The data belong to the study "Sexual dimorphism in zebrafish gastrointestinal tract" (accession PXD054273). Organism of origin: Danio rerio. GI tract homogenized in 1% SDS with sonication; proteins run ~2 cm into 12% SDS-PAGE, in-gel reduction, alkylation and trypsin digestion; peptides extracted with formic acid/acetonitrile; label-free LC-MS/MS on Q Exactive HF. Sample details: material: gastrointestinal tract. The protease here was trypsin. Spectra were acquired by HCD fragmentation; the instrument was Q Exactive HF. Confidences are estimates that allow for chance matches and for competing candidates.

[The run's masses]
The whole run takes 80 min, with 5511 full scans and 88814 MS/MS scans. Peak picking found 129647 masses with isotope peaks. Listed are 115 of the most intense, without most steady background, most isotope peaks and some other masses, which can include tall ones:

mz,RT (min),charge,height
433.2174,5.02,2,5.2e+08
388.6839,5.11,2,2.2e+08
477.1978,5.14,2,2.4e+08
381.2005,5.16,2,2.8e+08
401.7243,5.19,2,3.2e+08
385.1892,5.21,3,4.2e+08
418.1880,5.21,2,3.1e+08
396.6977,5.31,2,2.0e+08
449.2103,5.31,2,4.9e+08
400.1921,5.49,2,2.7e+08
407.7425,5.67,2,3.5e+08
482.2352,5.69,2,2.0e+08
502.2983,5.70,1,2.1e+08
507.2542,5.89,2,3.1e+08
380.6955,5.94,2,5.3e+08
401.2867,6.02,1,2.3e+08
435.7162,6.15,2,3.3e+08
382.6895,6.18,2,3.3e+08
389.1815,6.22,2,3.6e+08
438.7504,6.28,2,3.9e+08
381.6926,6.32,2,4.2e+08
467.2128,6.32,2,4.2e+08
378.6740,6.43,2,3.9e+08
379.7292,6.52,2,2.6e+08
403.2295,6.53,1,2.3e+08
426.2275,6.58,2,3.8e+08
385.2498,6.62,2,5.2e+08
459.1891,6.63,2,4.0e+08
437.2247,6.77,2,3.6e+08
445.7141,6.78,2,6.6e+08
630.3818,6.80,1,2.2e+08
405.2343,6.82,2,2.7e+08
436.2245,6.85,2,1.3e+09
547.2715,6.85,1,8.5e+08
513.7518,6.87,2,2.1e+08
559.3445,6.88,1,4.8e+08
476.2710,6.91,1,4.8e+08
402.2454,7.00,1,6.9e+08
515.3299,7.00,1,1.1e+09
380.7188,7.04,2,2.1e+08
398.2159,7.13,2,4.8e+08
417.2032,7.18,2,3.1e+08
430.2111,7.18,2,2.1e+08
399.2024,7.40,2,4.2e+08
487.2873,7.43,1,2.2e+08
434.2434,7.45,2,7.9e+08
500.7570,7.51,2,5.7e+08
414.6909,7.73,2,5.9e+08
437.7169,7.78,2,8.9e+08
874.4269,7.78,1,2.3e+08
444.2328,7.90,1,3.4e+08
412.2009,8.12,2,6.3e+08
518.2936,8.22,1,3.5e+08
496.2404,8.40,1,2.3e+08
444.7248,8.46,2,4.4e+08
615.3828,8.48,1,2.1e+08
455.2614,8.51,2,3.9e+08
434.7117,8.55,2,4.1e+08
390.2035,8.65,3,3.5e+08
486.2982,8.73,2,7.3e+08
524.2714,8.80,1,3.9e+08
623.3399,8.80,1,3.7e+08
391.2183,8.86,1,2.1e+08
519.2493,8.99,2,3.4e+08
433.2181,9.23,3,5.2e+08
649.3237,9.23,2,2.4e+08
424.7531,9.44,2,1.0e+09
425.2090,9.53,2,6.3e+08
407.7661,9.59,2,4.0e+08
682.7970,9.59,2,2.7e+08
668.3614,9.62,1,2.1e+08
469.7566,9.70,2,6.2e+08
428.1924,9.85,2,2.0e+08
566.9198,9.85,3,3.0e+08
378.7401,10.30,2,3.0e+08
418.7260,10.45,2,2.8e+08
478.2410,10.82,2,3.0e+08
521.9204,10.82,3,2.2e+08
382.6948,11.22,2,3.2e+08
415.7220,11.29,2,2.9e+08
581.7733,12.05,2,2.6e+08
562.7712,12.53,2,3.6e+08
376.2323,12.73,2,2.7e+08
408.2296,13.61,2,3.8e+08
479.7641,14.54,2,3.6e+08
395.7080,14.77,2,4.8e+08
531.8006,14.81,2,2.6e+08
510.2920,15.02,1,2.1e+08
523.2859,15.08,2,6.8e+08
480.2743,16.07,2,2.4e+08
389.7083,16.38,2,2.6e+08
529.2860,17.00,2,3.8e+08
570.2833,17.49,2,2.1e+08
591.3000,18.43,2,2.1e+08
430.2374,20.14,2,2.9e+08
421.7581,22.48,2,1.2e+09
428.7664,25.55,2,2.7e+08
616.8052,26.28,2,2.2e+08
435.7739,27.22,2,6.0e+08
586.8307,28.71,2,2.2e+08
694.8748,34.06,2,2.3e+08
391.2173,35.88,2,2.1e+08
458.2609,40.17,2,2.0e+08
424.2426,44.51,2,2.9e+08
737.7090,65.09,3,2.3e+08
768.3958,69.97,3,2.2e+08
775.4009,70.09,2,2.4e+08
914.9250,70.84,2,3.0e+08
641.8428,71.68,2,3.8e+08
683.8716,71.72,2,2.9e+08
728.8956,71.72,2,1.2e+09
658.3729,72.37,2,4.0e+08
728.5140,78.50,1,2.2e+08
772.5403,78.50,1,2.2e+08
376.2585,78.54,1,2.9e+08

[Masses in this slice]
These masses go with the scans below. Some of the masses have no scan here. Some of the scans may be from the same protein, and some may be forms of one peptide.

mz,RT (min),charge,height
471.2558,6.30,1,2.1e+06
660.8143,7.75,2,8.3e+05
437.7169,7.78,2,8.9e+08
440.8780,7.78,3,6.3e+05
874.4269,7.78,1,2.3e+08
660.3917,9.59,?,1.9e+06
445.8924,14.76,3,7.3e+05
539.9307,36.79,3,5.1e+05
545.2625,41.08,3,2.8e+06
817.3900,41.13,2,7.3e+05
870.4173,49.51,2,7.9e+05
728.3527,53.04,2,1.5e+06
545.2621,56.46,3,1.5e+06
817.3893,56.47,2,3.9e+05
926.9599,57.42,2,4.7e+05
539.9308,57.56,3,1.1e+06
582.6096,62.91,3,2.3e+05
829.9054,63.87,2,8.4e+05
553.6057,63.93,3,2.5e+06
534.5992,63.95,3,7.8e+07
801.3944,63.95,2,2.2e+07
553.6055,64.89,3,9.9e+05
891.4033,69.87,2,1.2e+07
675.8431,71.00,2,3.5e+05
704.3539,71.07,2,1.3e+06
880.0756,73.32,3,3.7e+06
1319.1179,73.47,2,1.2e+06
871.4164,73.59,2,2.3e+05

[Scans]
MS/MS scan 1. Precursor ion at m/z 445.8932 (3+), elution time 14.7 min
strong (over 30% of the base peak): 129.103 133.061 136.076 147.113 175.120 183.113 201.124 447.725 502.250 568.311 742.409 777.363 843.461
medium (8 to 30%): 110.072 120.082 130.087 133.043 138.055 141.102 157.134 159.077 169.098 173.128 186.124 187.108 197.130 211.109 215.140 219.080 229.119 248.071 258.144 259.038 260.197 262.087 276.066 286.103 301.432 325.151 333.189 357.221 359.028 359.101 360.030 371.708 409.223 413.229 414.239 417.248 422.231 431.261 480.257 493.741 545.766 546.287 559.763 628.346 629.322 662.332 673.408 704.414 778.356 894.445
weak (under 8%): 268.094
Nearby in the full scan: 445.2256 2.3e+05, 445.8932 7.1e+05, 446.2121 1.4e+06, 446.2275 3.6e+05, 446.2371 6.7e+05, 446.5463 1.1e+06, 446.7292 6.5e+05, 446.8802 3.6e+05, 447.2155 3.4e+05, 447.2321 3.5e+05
Annotation: a2 (201.12), y9++ (447.73), y1 (175.12), imm F (120.08), y9 (894.45), b3-H2O (325.15), y4 (480.26), b2 (229.12), b2-H2O (211.11), y6++ (333.19), y3 (409.22), y11-NH3++ (545.77)
ID: EVNVGGDGKASFR - 99%

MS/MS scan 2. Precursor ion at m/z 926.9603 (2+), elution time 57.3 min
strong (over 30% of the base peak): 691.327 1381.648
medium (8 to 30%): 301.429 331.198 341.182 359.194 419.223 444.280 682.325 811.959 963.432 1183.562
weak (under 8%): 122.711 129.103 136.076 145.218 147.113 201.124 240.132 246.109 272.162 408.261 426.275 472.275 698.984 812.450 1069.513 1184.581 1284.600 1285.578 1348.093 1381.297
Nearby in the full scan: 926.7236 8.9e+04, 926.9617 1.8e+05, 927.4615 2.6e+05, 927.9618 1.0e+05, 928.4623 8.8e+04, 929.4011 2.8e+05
Annotation: y13 (1381.65), y13++ (691.33), b4 (359.19), b4-H2O (341.18), a4 (331.20), y13-H2O++ (682.33), y4 (419.22), y1 (147.11), b5 (472.28), int(STG) (246.11), imm Y (136.08), int(TGL) (272.16), b2 (201.12), y12 (1284.60), y1-H2O (129.10)
ID: LSTGLPGGTYC[Carbamidomethyl]DVISGQK - 90%

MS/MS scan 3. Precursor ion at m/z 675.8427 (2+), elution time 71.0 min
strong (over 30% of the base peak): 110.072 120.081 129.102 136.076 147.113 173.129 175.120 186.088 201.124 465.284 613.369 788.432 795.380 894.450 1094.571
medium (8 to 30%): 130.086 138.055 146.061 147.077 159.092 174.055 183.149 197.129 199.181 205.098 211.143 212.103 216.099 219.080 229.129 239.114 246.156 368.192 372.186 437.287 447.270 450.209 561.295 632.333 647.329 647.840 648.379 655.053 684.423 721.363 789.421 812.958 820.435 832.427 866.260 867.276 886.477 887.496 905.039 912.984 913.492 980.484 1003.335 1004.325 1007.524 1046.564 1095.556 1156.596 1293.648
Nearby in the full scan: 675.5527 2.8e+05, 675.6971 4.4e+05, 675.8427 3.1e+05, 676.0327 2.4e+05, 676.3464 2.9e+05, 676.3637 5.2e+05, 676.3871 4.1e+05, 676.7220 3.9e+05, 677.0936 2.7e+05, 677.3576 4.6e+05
Annotation: imm F (120.08), y7 (894.45), y6 (795.38), y1 (175.12), y9 (1094.57), b3 (186.09), b4-H2O (239.11), y8 (1007.52), y2 (246.16), imm W (159.09), int(GAS) (216.10), y2-NH3 (229.13)
ID: AGGASIVTFWDAR - 99%

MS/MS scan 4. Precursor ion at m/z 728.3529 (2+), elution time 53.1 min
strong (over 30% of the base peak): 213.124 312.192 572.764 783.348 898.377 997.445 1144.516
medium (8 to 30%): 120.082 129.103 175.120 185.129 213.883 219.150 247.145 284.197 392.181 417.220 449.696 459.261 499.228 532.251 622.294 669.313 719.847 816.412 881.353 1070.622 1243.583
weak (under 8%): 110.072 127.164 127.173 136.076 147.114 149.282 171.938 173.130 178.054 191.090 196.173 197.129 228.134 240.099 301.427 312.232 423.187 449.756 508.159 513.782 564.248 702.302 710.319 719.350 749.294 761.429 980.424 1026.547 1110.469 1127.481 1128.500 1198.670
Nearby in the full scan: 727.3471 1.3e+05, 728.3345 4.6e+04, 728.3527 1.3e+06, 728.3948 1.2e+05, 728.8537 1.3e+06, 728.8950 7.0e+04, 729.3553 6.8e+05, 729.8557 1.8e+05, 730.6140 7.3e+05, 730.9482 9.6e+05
Annotation: b3 (312.19), y9 (1144.52), y7 (898.38), y8 (997.45), y9++ (572.76), b2 (213.12), y6 (783.35), b4 (459.26), y3 (417.22), a3 (284.20), y8++ (499.23), y5 (669.31), y10++ (622.29), y7++ (449.70), imm F (120.08), precursor-NH3++ (719.85), y4 (532.25), y1 (175.12), y10 (1243.58), a2 (185.13), y7-NH3 (881.35), int(VF) (247.15), y6++ (392.18), int(VF-CO) (219.15), imm H (110.07), precursor-H2O++ (719.35), y9-NH3++ (564.25), y9-NH3 (1127.48), y8-NH3 (980.42)
ID: [Formyl]-ALVFVDNHDNQR - 85%

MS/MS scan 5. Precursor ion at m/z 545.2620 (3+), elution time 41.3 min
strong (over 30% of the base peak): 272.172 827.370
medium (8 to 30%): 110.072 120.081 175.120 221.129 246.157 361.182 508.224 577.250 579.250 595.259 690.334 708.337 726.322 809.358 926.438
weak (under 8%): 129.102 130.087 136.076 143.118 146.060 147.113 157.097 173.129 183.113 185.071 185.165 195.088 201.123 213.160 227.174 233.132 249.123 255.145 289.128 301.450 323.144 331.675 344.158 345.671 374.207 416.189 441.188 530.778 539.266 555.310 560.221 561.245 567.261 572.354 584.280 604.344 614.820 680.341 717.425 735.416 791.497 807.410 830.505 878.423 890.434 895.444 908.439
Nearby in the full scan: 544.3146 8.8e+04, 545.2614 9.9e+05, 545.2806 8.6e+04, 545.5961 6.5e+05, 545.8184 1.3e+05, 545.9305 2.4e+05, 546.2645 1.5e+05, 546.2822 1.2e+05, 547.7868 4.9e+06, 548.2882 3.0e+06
Annotation: y6 (827.37), b8 (595.26), y2 (246.16), b8-H2O (577.25), b9 (708.34), y3 (361.18), y5 (726.32), imm F (120.08), b9-H2O (690.33), y7 (926.44), y4 (579.25), y1 (175.12), imm H (110.07), y6-H2O (809.36), int(TF-CO) (221.13), b7 (508.22), b10 (807.41), y7-H2O (908.44), y4-H2O (561.25), int(IV-CO) (185.17), int(SI-CO) (173.13), b2 (195.09), int(SI) (201.12), precursor-H2O+++ (539.27), b9-H2O++ (345.67), int(SI-H2O) (183.11), int(IV) (213.16), y3-NH3 (344.16), int(TF) (249.12), b4 (323.14), a8 (567.26), b8-H2O++ (289.13)
ID: GHGAGGASIVTFW[Dioxidation]DAR - 90%

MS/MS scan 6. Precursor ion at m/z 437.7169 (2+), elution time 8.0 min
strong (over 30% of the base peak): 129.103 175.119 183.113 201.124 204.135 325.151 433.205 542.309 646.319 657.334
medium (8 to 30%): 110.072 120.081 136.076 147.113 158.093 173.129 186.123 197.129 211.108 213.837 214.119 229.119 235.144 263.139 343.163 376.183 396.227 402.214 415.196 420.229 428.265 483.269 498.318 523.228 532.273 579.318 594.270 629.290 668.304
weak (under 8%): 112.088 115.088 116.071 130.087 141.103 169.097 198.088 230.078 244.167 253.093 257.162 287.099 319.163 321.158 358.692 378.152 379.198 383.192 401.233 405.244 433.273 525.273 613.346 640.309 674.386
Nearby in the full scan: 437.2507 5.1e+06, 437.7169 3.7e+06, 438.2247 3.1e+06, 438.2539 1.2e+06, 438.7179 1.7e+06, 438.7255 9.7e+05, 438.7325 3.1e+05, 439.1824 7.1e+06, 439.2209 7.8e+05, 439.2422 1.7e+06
Annotation: y5 (433.21), a2 (201.12), y7 (646.32), b3-H2O (325.15), y2 (204.14), y1-H2O (129.10), b2 (229.12), y6 (532.27), b2-H2O (211.11), y2-H2O (186.12), y1 (147.11), y4 (376.18), y7-NH3 (629.29), int(VN) (214.12), y5-H2O (415.20), b3 (343.16), y3 (319.16), y1-NH3 (130.09), int(GGDG) (287.10), int(GGD) (230.08)
ID: EVNVGGDGK - 99%

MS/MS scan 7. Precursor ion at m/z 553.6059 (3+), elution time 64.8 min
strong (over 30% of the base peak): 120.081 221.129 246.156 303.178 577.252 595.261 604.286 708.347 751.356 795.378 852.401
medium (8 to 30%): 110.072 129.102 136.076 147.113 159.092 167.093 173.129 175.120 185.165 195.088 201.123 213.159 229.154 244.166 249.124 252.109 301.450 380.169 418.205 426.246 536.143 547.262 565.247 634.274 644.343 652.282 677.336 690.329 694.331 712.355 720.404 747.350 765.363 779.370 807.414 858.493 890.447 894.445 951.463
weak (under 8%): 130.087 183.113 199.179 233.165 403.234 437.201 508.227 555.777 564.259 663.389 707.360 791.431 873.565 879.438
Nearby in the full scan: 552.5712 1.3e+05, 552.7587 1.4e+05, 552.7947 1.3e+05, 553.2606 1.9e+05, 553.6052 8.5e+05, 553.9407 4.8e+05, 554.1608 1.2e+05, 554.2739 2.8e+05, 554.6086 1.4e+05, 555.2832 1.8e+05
Relative to scan 5, the neutral mass is about 25.03 Da heavier. The peaks in common include scan 5's b2, b7, b8, b9, b10, y1 and y2. Shifted by that mass: that scan's y4 to 604.29, y5 to 751.36, y6 to 852.40, y7 to 951.46.
Annotation: imm F (120.08), y6 (852.40), y4 (604.29), b9 (708.35), int(TF-CO) (221.13), b8 (595.26), y2 (246.16), b8-H2O (577.25), y5 (751.36), y3 (418.21), imm W (159.09), y7 (951.46), b9-H2O (690.33), int(IV-CO) (185.17), int(SI) (201.12), imm H (110.07), y1 (175.12), b3 (252.11), int(TF) (249.12), b10 (807.41), int(IV) (213.16), b2 (195.09), int(SI-CO) (173.13), b11-H2O (890.45), b5 (380.17), a2 (167.09), b7 (508.23), int(SI-H2O) (183.11)
ID: GHGAGGASIVTFWD[Carbamidomethyl]AR - 70%

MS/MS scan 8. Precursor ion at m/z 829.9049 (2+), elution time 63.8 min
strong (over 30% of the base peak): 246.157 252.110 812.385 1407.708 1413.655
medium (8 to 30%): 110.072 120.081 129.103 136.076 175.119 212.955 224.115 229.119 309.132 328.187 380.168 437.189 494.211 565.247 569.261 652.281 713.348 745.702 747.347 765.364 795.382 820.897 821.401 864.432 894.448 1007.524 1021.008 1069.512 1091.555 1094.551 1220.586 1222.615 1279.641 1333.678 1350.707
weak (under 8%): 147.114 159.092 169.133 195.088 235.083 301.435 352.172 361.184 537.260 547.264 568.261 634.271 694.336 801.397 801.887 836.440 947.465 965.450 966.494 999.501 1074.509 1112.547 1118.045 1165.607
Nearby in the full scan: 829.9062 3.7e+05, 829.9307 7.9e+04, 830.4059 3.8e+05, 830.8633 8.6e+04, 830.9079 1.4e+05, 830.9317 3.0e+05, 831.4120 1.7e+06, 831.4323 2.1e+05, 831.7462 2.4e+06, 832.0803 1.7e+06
Relative to scan 5, the neutral mass is about 25.03 Da heavier. Shared peaks include that scan's y1, y2 and y3.
Annotation: y2 (246.16), b2 (252.11), y14 (1407.71), b14 (1413.66), y12 (1279.64), b3 (309.13), y6 (795.38), b10 (864.43), y9 (1094.55), b4 (380.17), precursor-NH3++ (821.40), b7 (565.25), precursor-H2O++ (820.90), y7 (894.45), b5 (437.19), y1 (175.12), b9 (765.36), a2 (224.12), y11 (1222.62), b6 (494.21), y8 (1007.52), b8 (652.28), imm F (120.08), b9-H2O (747.35), imm H (110.07), a4 (352.17), b12 (1112.55), y15++ (801.40), y5 (694.34), y10 (1165.61), y3 (361.18), imm W (159.09), y4 (547.26), b11-H2O (947.47), a10 (836.44), b8-H2O (634.27)
ID: GH[Carbamidomethyl]GAGGASIVTFWDAR - 70%

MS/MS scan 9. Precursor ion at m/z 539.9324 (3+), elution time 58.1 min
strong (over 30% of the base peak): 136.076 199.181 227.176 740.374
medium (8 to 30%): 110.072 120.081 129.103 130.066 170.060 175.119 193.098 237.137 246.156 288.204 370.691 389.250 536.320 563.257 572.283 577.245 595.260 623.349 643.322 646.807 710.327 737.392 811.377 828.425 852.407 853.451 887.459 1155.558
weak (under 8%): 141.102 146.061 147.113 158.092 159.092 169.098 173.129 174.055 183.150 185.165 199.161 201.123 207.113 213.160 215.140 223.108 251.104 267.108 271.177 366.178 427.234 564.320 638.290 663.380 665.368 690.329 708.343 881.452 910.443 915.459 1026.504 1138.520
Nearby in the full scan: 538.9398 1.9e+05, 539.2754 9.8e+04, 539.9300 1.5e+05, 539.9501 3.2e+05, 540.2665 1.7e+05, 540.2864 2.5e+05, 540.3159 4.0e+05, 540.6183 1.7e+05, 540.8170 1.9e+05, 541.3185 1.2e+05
Annotation: imm F (120.08), y1 (175.12), imm H (110.07), y6 (811.38), y2 (246.16), b8-H2O (577.25), y4 (563.26), b8 (595.26), y5 (710.33), b9 (708.34), b9-H2O (690.33), imm W (159.09), y7 (910.44), y1-NH3 (158.09)
ID: GHGAGGASIVTFW[Oxidation]DAR - 40%

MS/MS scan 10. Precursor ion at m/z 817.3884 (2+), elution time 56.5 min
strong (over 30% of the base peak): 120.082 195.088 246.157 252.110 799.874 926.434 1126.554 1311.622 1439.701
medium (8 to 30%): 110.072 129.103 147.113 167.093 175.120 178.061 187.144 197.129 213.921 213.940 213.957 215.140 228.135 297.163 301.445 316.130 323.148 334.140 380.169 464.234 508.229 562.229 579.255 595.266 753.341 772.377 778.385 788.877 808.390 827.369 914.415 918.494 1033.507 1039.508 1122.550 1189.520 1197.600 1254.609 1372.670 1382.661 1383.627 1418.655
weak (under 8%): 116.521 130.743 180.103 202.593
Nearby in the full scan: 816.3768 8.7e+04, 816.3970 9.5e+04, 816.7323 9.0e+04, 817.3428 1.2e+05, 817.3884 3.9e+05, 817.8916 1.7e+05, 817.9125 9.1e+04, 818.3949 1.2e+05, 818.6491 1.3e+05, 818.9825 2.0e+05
The same neutral mass as scan 5, in a different charge state, but 15 min later. Shared peaks include that scan's b4, b7, b8, y1, y2, y4, y6 and y7.
Annotation: b2 (195.09), y14 (1439.70), y2 (246.16), y9 (1126.55), b3 (252.11), imm F (120.08), y12 (1311.62), y7 (926.43), b4 (323.15), y6 (827.37), y13 (1382.66), y11 (1254.61), y1 (175.12), a2 (167.09), imm H (110.07), b7 (508.23), precursor-H2O++ (808.39), b8 (595.27), y4-NH3 (562.23), b5 (380.17), y15++ (788.88), y10 (1197.60), y8 (1039.51), y4 (579.26)
ID: GHGAGGASIVTFW[Dioxidation]DAR - 90%

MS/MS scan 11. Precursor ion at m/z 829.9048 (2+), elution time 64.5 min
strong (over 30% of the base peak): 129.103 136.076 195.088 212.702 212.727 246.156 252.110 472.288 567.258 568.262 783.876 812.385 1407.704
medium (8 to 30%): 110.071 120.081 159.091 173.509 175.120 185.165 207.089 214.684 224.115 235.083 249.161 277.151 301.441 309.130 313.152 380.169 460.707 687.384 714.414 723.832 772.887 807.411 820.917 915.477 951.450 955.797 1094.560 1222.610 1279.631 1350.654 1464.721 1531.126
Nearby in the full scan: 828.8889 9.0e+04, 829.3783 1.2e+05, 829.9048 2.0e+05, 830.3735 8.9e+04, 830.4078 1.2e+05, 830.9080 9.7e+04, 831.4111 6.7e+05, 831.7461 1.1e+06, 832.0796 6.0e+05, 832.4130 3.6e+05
Relative to scan 10, the neutral mass is about 25.03 Da heavier. The peaks in common include scan 10's y1 and y2. Moved by the same mass: that scan's y10 to 1222.61 (y11 here), y11 to 1279.63 (y12 here), y13 to 1407.70 (y14 here).
Annotation: b2 (252.11), y14 (1407.70), y2 (246.16), y12 (1279.63), y1 (175.12), y13 (1350.65), y9 (1094.56), y11 (1222.61), b3 (309.13), b4 (380.17), imm F (120.08), imm H (110.07), imm W (159.09), a2 (224.12)
ID: GH[Carbamidomethyl]GAGGASIVTFWDAR - 60% or [Carbamidomethyl]-GHGAGGASIVTFWDAR - 10%
The fragments leave the site open.

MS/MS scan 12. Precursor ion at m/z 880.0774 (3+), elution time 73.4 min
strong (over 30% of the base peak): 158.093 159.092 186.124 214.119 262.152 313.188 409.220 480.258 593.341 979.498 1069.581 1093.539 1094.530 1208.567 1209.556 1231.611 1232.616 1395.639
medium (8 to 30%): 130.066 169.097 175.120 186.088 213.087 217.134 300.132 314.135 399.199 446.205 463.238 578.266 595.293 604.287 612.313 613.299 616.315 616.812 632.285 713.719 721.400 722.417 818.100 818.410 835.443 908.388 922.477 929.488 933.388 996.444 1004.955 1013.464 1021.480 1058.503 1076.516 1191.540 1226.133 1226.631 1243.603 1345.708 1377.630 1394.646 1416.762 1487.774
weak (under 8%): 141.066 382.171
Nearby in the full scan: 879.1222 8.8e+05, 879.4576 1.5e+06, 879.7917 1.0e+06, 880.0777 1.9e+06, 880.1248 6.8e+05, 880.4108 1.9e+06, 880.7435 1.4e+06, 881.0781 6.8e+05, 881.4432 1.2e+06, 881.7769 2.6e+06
Annotation: imm W (159.09), b2 (214.12), y4 (480.26), a2 (186.12), y11 (1208.57), y9 (979.50), y3 (409.22), y10 (1093.54), y5 (593.34), y2 (262.15), b3 (313.19), y12 isotope (1395.64), y1-NH3 (158.09), y12 (1394.65), y7 (835.44), y8 (922.48), int(PFSNW) (632.29), b6 (612.31), y6 (721.40), y17++ (1013.46), y11-NH3 (1191.54), int(GQ) (186.09), y1 (175.12), int(VNGQ) (399.20), y17-NH3++ (1004.96), int(PFSN) (446.21), y12-NH3 (1377.63), y7-NH3 (818.41), y10-NH3 (1076.52), int(NGQ) (300.13)
ID: NVVNGQPFSNWWDNGSNQIAFSR at M+1 - 70% or NVVN[Deamidated]GQPFSNWWDNGSNQIAFSR - 25%
Deamidation and a 13C precursor both add about 1 Da.

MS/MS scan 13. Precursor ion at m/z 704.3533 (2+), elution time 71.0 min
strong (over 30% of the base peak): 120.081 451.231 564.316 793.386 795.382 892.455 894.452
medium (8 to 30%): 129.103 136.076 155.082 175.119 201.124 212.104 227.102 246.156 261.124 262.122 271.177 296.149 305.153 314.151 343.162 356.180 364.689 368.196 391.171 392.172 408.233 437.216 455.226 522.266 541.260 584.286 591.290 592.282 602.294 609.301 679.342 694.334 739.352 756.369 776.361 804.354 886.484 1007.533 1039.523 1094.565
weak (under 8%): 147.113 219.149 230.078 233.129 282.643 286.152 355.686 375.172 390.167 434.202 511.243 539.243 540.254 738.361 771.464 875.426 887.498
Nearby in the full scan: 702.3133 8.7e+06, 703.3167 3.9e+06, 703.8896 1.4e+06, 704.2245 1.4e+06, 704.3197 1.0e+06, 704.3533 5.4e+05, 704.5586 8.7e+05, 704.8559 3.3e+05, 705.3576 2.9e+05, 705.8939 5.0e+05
Against scan 3, the neutral mass is about 57.02 Da heavier. Recurring here: that scan's y1, y2, y6, y7, y8 and y9.
Annotation: imm F (120.08), y7 (894.45), y6 (795.38), y1 (175.12), y9 (1094.57), y2 (246.16), y8 (1007.53), b5 (314.15), y5 (694.33), a5 (286.15)
ID: GAGGASIVTFWDAR - 99%

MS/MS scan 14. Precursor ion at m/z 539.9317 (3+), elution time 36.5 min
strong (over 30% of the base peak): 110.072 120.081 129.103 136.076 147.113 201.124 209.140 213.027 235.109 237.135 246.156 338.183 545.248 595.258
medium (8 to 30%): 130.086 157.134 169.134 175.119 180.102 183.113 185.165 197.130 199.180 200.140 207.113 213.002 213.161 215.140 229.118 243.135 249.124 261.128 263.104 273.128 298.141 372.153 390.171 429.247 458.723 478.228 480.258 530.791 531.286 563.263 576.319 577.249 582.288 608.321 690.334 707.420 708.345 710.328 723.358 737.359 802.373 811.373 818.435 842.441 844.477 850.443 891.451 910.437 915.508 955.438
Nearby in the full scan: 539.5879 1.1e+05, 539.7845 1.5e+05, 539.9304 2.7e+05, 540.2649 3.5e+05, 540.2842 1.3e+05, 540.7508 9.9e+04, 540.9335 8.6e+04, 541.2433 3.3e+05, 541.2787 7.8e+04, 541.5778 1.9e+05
Annotation: imm F (120.08), imm H (110.07), y2 (246.16), y4-H2O (545.25), b8 (595.26), y6 (811.37), b8-H2O (577.25), b9 (708.35), y4-H2O++ (273.13), y1 (175.12), y7 (910.44), y4 (563.26), y5 (710.33), b9-H2O (690.33)
ID: GHGAGGASIVTFW[Oxidation]DAR - 40%

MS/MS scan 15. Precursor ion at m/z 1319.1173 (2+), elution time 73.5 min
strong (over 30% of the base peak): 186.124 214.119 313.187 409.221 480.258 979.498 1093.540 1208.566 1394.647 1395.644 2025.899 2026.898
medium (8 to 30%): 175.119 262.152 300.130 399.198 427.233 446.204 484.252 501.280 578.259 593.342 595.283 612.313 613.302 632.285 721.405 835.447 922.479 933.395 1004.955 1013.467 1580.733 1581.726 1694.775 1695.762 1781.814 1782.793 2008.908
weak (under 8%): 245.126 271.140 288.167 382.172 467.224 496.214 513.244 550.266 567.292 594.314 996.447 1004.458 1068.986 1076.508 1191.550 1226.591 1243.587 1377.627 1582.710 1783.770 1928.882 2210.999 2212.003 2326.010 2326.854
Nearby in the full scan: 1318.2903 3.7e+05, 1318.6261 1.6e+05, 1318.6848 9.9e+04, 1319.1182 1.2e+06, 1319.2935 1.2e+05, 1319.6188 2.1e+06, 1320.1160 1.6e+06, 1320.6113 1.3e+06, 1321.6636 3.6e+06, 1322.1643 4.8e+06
Annotation: b18-H2O (2026.90), y4 (480.26), b2 (214.12), y12 isotope (1395.64), y12 (1394.65), y9 (979.50), y11 (1208.57), b3 (313.19), y3 (409.22), y10 (1093.54), a2 (186.12), y2 (262.15), y13 isotope (1581.73), y17++ (1013.47), y13 (1580.73), y15 (1781.81), y5 (593.34), b6-NH3 (595.28), b6 (612.31), y14 (1694.78), y1 (175.12), int(NGQ) (300.13), y7 (835.45), b5 (484.25), y17-NH3 (2008.91), int(VNGQ) (399.20), y6 (721.41), y8 (922.48), y17-NH3++ (1004.96), int(PFSNW) (632.29), b4 (427.23), int(PFSN) (446.20), int(VNG) (271.14), b20-NH3 (2212.00), y11-NH3 (1191.55), y10-NH3 (1076.51), b5-NH3 (467.22), y18-NH3++ (1068.99), y12-NH3 (1377.63), y19 (2211.00), y2-NH3 (245.13), b11 (1243.59), y16 (1928.88), y17-H2O++ (1004.46)
ID: NVVNGQPFSNWWDNGSNQIAFSR - 99%

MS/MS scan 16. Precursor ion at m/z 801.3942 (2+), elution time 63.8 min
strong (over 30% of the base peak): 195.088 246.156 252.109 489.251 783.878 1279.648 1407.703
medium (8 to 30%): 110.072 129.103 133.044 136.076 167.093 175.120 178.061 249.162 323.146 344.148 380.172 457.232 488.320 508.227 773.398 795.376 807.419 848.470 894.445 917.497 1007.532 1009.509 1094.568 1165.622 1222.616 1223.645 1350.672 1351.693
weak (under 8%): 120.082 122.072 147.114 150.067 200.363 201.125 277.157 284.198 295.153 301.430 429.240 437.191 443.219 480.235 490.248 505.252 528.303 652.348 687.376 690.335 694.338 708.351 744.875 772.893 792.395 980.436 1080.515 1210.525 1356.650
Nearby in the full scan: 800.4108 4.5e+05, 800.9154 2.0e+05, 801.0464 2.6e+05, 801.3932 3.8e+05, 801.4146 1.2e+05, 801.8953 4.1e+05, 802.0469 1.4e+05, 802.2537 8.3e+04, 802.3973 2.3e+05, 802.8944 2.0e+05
Compared with scan 10, this peptide measures about 31.99 Da lighter. Shared peaks include that scan's b2, b3, b4, b5, b7, y1 and y2. Moved by the same mass: that scan's y6 to 795.38, y7 to 894.45, y8 to 1007.53, y9 to 1094.57, y10 to 1165.62.
Annotation: b2 (195.09), y14 (1407.70), y2 (246.16), y12 (1279.65), b3 (252.11), y9 (1094.57), a2 (167.09), y1 (175.12), y13 (1350.67), y6 (795.38), y7 (894.45), b4 (323.15), b7 (508.23), imm H (110.07), y11 (1222.62), y8 (1007.53), y10 (1165.62), y15++ isotope (773.40), b5 (380.17), b10 (807.42), y15++ (772.89), imm F (120.08), a4 (295.15), y5 (694.34), b9-H2O (690.34), b14 (1356.65), b6 (437.19), b9 (708.35), int(SI) (201.13), a7 (480.24), precursor-H2O++ (792.40)
ID: GHGAGGASIVTFWDAR - 99%

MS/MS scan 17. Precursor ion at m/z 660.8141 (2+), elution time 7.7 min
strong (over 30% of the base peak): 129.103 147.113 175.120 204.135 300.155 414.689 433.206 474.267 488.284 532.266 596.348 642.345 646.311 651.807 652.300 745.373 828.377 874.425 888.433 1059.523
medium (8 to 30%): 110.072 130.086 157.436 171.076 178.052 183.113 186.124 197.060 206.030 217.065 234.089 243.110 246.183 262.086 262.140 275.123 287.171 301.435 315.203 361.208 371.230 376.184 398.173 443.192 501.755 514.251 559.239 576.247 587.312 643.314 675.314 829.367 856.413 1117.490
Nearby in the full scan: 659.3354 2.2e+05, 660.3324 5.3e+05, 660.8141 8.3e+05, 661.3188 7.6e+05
Compared with scan 6, this peptide measures about 446.19 Da heavier. Recurring here: that scan's y1, y2, y4, y5, y6 and y7. Moved by the same mass: scan 6's b2 to 675.31 (b6 here).
Annotation: y9 (874.43), y1-H2O (129.10), y5 (433.21), y2 (204.14), precursor-NH3++ (652.30), y1 (147.11), b8 (888.43), y7 (646.31), y8 (745.37), precursor-H2O++ (651.81), y6 (532.27), y11 (1059.52), b6 (675.31), a2 (234.09), b2 (262.09), b11 (1117.49), y9-H2O (856.41), y2-H2O (186.12), y1-NH3 (130.09), int(TGK) (287.17), y4 (376.18), b5 (576.25), y10++ (501.76)
ID: C[Carbamidomethyl]TGKEVNVGGDGK - 99%

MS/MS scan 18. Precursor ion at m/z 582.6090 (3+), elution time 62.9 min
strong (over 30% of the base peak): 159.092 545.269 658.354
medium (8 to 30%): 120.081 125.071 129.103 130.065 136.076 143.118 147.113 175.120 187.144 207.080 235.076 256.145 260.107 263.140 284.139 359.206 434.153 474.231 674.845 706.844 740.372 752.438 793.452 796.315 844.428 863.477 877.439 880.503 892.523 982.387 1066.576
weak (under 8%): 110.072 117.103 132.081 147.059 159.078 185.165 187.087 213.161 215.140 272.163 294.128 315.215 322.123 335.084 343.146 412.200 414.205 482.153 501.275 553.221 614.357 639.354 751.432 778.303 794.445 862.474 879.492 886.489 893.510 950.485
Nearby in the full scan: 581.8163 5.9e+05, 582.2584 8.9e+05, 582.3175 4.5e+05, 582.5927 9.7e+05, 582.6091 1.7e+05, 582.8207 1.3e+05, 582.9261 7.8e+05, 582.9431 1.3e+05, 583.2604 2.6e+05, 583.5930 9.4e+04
Annotation: b2 (235.08), imm F (120.08), a2 (207.08), y6 (740.37), y1 (175.12), y12++ (706.84), imm Y (136.08), y7 (877.44), y12-CH4SO++ (674.85), imm H (110.07)
ID: M[Dioxidation]AVGFM[Oxidation]LAHPYGFTR - 40%

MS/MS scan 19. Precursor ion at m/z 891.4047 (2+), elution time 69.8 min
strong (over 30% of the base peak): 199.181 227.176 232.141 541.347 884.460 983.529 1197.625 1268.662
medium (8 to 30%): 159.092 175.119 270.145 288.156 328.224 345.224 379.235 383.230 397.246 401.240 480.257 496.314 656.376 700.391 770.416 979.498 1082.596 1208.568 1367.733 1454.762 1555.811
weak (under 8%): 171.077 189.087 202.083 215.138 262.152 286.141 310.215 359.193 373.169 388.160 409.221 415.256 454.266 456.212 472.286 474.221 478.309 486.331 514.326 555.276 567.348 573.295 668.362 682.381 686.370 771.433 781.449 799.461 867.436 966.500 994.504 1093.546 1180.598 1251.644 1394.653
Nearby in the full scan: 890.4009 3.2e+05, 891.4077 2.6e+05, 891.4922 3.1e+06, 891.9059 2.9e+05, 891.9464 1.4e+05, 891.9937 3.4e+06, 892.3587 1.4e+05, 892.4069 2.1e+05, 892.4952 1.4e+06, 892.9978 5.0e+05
Against scan 15, the neutral mass is about 855.43 Da lighter. Recurring here: scan 15's y1, y2, y3, y4, y9, y10, y11 and y12. Moved by the same mass: scan 15's b11 to 388.16 (b3 here).
Annotation: imm W (159.09), y11 (1208.57), y4 (480.26), y1 (175.12), y9 (979.50), y10 (1093.55), y12 (1394.65), b3 (388.16), y3 (409.22), y2 (262.15), b2 (202.08)
ID: SNWWDNGSNQIAFSR - 90%

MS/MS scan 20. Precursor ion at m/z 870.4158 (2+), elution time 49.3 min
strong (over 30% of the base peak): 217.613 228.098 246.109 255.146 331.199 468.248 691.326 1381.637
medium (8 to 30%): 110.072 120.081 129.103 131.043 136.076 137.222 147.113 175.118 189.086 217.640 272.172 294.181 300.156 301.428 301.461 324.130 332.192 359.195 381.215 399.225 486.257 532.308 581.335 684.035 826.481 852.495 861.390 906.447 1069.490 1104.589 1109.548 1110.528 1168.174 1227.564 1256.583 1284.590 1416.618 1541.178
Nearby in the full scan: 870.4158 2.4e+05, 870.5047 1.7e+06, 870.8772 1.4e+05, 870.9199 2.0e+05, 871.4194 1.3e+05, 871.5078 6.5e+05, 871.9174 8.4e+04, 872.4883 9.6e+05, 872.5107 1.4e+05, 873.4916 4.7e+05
Against scan 2, the neutral mass is about 113.09 Da lighter. Shared peaks include scan 2's y1, y12, y13 and y13++. Shifted by that mass: that scan's b4 to 246.11 (b3 here), b5 to 359.20 (b4 here).
Annotation: y13++ (691.33), y13 (1381.64), b3 (246.11), b3-H2O (228.10), a4 (331.20), y1-H2O (129.10), y8 (906.45), y12 (1284.59), imm Y (136.08), y1 (147.11), y3 (332.19), y11 (1227.56), b4 (359.20), y9 (1069.49), b2 (189.09), y5 (532.31)
ID: STGLPGGTYC[Carbamidomethyl]DVISGQK - 99%

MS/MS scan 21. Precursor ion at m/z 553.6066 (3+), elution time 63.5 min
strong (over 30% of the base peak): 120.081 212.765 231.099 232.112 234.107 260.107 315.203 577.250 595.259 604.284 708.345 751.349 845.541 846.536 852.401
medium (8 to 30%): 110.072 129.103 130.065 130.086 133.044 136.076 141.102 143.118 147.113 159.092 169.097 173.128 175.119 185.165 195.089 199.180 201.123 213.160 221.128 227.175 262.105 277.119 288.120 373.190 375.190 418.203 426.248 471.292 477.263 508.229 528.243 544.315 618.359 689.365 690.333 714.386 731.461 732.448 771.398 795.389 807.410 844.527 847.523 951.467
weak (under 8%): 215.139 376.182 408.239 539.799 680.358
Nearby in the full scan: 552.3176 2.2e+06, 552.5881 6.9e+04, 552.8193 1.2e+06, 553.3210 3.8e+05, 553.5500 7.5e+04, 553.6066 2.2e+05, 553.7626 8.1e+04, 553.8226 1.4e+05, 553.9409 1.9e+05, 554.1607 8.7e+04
Compared with scan 16, the neutral mass is about 57.02 Da heavier. The peaks in common include that scan's b2, b7, b9, b10 and y1. Shifted by that mass: that scan's y5 to 751.35, y6 to 852.40, y7 to 951.47.
Annotation: imm F (120.08), y6 (852.40), y4 (604.28), b9 (708.35), y5 (751.35), b8 (595.26), b8-H2O (577.25), b9-H2O (690.33), y1 (175.12), imm W (159.09), y7 (951.47), imm H (110.07), y3 (418.20), b7 (508.23), b2 (195.09), b10 (807.41), y5++ (376.18)
ID: GHGAGGASIVTFWD[Carbamidomethyl]AR - 75%

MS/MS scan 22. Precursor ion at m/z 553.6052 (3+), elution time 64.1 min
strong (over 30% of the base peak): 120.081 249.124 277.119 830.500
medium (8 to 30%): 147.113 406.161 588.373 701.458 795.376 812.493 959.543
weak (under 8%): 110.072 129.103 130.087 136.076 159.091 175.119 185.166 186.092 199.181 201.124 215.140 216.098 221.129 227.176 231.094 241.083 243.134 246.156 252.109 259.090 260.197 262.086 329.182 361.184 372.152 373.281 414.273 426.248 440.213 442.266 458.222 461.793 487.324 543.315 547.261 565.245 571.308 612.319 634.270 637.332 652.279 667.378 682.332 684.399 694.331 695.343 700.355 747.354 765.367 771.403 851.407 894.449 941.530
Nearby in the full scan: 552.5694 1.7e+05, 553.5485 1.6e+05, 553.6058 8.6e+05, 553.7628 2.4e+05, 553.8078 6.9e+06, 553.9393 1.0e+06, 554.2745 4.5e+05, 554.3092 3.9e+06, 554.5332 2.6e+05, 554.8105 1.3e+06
Annotation: imm F (120.08), y6 (795.38), y2 (246.16), int(GASI) (329.18), b8-H2O (634.27), y5 (694.33), y4 (547.26), b8 (652.28), y7 (894.45), b9-H2O (747.35), b9 (765.37), int(GAS) (216.10), imm W (159.09), b7 (565.25), y1 (175.12), y14-H2O++ (695.34), imm H (110.07), y3 (361.18), b2 (252.11)
ID: GH[Carbamidomethyl]GAGGASIVTFWDAR - 40% or [Carbamidomethyl]-GHGAGGASIVTFWDAR - 30%
The fragments leave the site open.

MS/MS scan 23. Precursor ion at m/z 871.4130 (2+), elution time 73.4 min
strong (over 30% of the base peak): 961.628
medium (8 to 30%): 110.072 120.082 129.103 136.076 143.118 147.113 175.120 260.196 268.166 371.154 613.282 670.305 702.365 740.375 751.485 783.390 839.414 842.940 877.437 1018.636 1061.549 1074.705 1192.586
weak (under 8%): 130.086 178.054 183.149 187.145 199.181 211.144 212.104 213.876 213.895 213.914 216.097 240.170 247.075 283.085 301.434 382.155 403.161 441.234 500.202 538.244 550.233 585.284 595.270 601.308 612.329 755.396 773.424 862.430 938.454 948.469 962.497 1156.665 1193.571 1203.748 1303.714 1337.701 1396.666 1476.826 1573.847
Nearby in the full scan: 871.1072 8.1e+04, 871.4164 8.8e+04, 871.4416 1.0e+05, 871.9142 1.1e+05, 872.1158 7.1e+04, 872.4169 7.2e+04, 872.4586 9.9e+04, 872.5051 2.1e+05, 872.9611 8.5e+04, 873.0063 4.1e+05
Annotation: imm F (120.08), y6 (740.38), precursor-CH4SO++ (839.41), y7 (877.44), imm Y (136.08), y10 (1192.59), y1 (175.12), y9 (1061.55), imm H (110.07), b2 (247.08), y8 (948.47), y12 (1396.67), b5 (550.23), b4 (403.16), b9-CH4SO (938.45)
ID: [Formyl]-M[Oxidation]AVGFMLAHPYGFTR - 85%

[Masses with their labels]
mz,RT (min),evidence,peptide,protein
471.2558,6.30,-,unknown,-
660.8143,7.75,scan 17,C[Carbamidomethyl]TGKEVNVGGDGK,amy2a
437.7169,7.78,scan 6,EVNVGGDGK,amy2a
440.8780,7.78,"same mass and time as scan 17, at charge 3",C[Carbamidomethyl]TGKEVNVGGDGK,amy2a
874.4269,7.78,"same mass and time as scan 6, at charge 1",EVNVGGDGK,amy2a
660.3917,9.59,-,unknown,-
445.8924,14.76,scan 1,EVNVGGDGKASFR,amy2a
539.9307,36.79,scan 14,GHGAGGASIVTFW[Oxidation]DAR (only a guess),"amy2a, if the peptide is right"
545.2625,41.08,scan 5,GHGAGGASIVTFW[Dioxidation]DAR,amy2a
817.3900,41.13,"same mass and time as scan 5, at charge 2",GHGAGGASIVTFW[Dioxidation]DAR,amy2a
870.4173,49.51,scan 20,STGLPGGTYC[Carbamidomethyl]DVISGQK,amy2a
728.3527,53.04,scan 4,[Formyl]-ALVFVDNHDNQR,amy2a
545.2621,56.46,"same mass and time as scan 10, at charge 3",GHGAGGASIVTFW[Dioxidation]DAR,amy2a
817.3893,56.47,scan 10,GHGAGGASIVTFW[Dioxidation]DAR,amy2a
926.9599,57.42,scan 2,LSTGLPGGTYC[Carbamidomethyl]DVISGQK,amy2a
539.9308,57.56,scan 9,GHGAGGASIVTFW[Oxidation]DAR (only a guess),"amy2a, if the peptide is right"
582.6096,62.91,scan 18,M[Dioxidation]AVGFM[Oxidation]LAHPYGFTR (only a guess),"amy2a, if the peptide is right"
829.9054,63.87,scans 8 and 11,GH[Carbamidomethyl]GAGGASIVTFWDAR (uncertain),"amy2a, if the peptide is right"
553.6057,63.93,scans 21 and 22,GHGAGGASIVTFWD[Carbamidomethyl]AR (uncertain),"amy2a, if the peptide is right"
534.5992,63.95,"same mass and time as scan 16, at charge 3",GHGAGGASIVTFWDAR,amy2a
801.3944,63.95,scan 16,GHGAGGASIVTFWDAR,amy2a
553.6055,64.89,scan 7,GHGAGGASIVTFWD[Carbamidomethyl]AR (uncertain),"amy2a, if the peptide is right"
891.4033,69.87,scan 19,SNWWDNGSNQIAFSR,amy2a
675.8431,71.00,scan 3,AGGASIVTFWDAR,amy2a
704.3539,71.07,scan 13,GAGGASIVTFWDAR,amy2a
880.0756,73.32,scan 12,NVVNGQPFSNWWDNGSNQIAFSR at M+1 (uncertain),amy2a
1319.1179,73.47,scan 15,NVVNGQPFSNWWDNGSNQIAFSR,amy2a
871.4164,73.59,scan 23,[Formyl]-M[Oxidation]AVGFMLAHPYGFTR,amy2a

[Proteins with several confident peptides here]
- Scans 1, 2, 3, 4, 5, 6, 10, 12, 13, 15, 16, 17, 19, 20 and 23: 12 peptides of Alpha-amylase (amy2a, Q6P5J0). These scans cover residues 307-334, 338-352, 415-437, 456-473 and 478-494 of its 512 residues. Scans 7, 8, 9, 11, 14, 18, 21 and 22 may belong here too.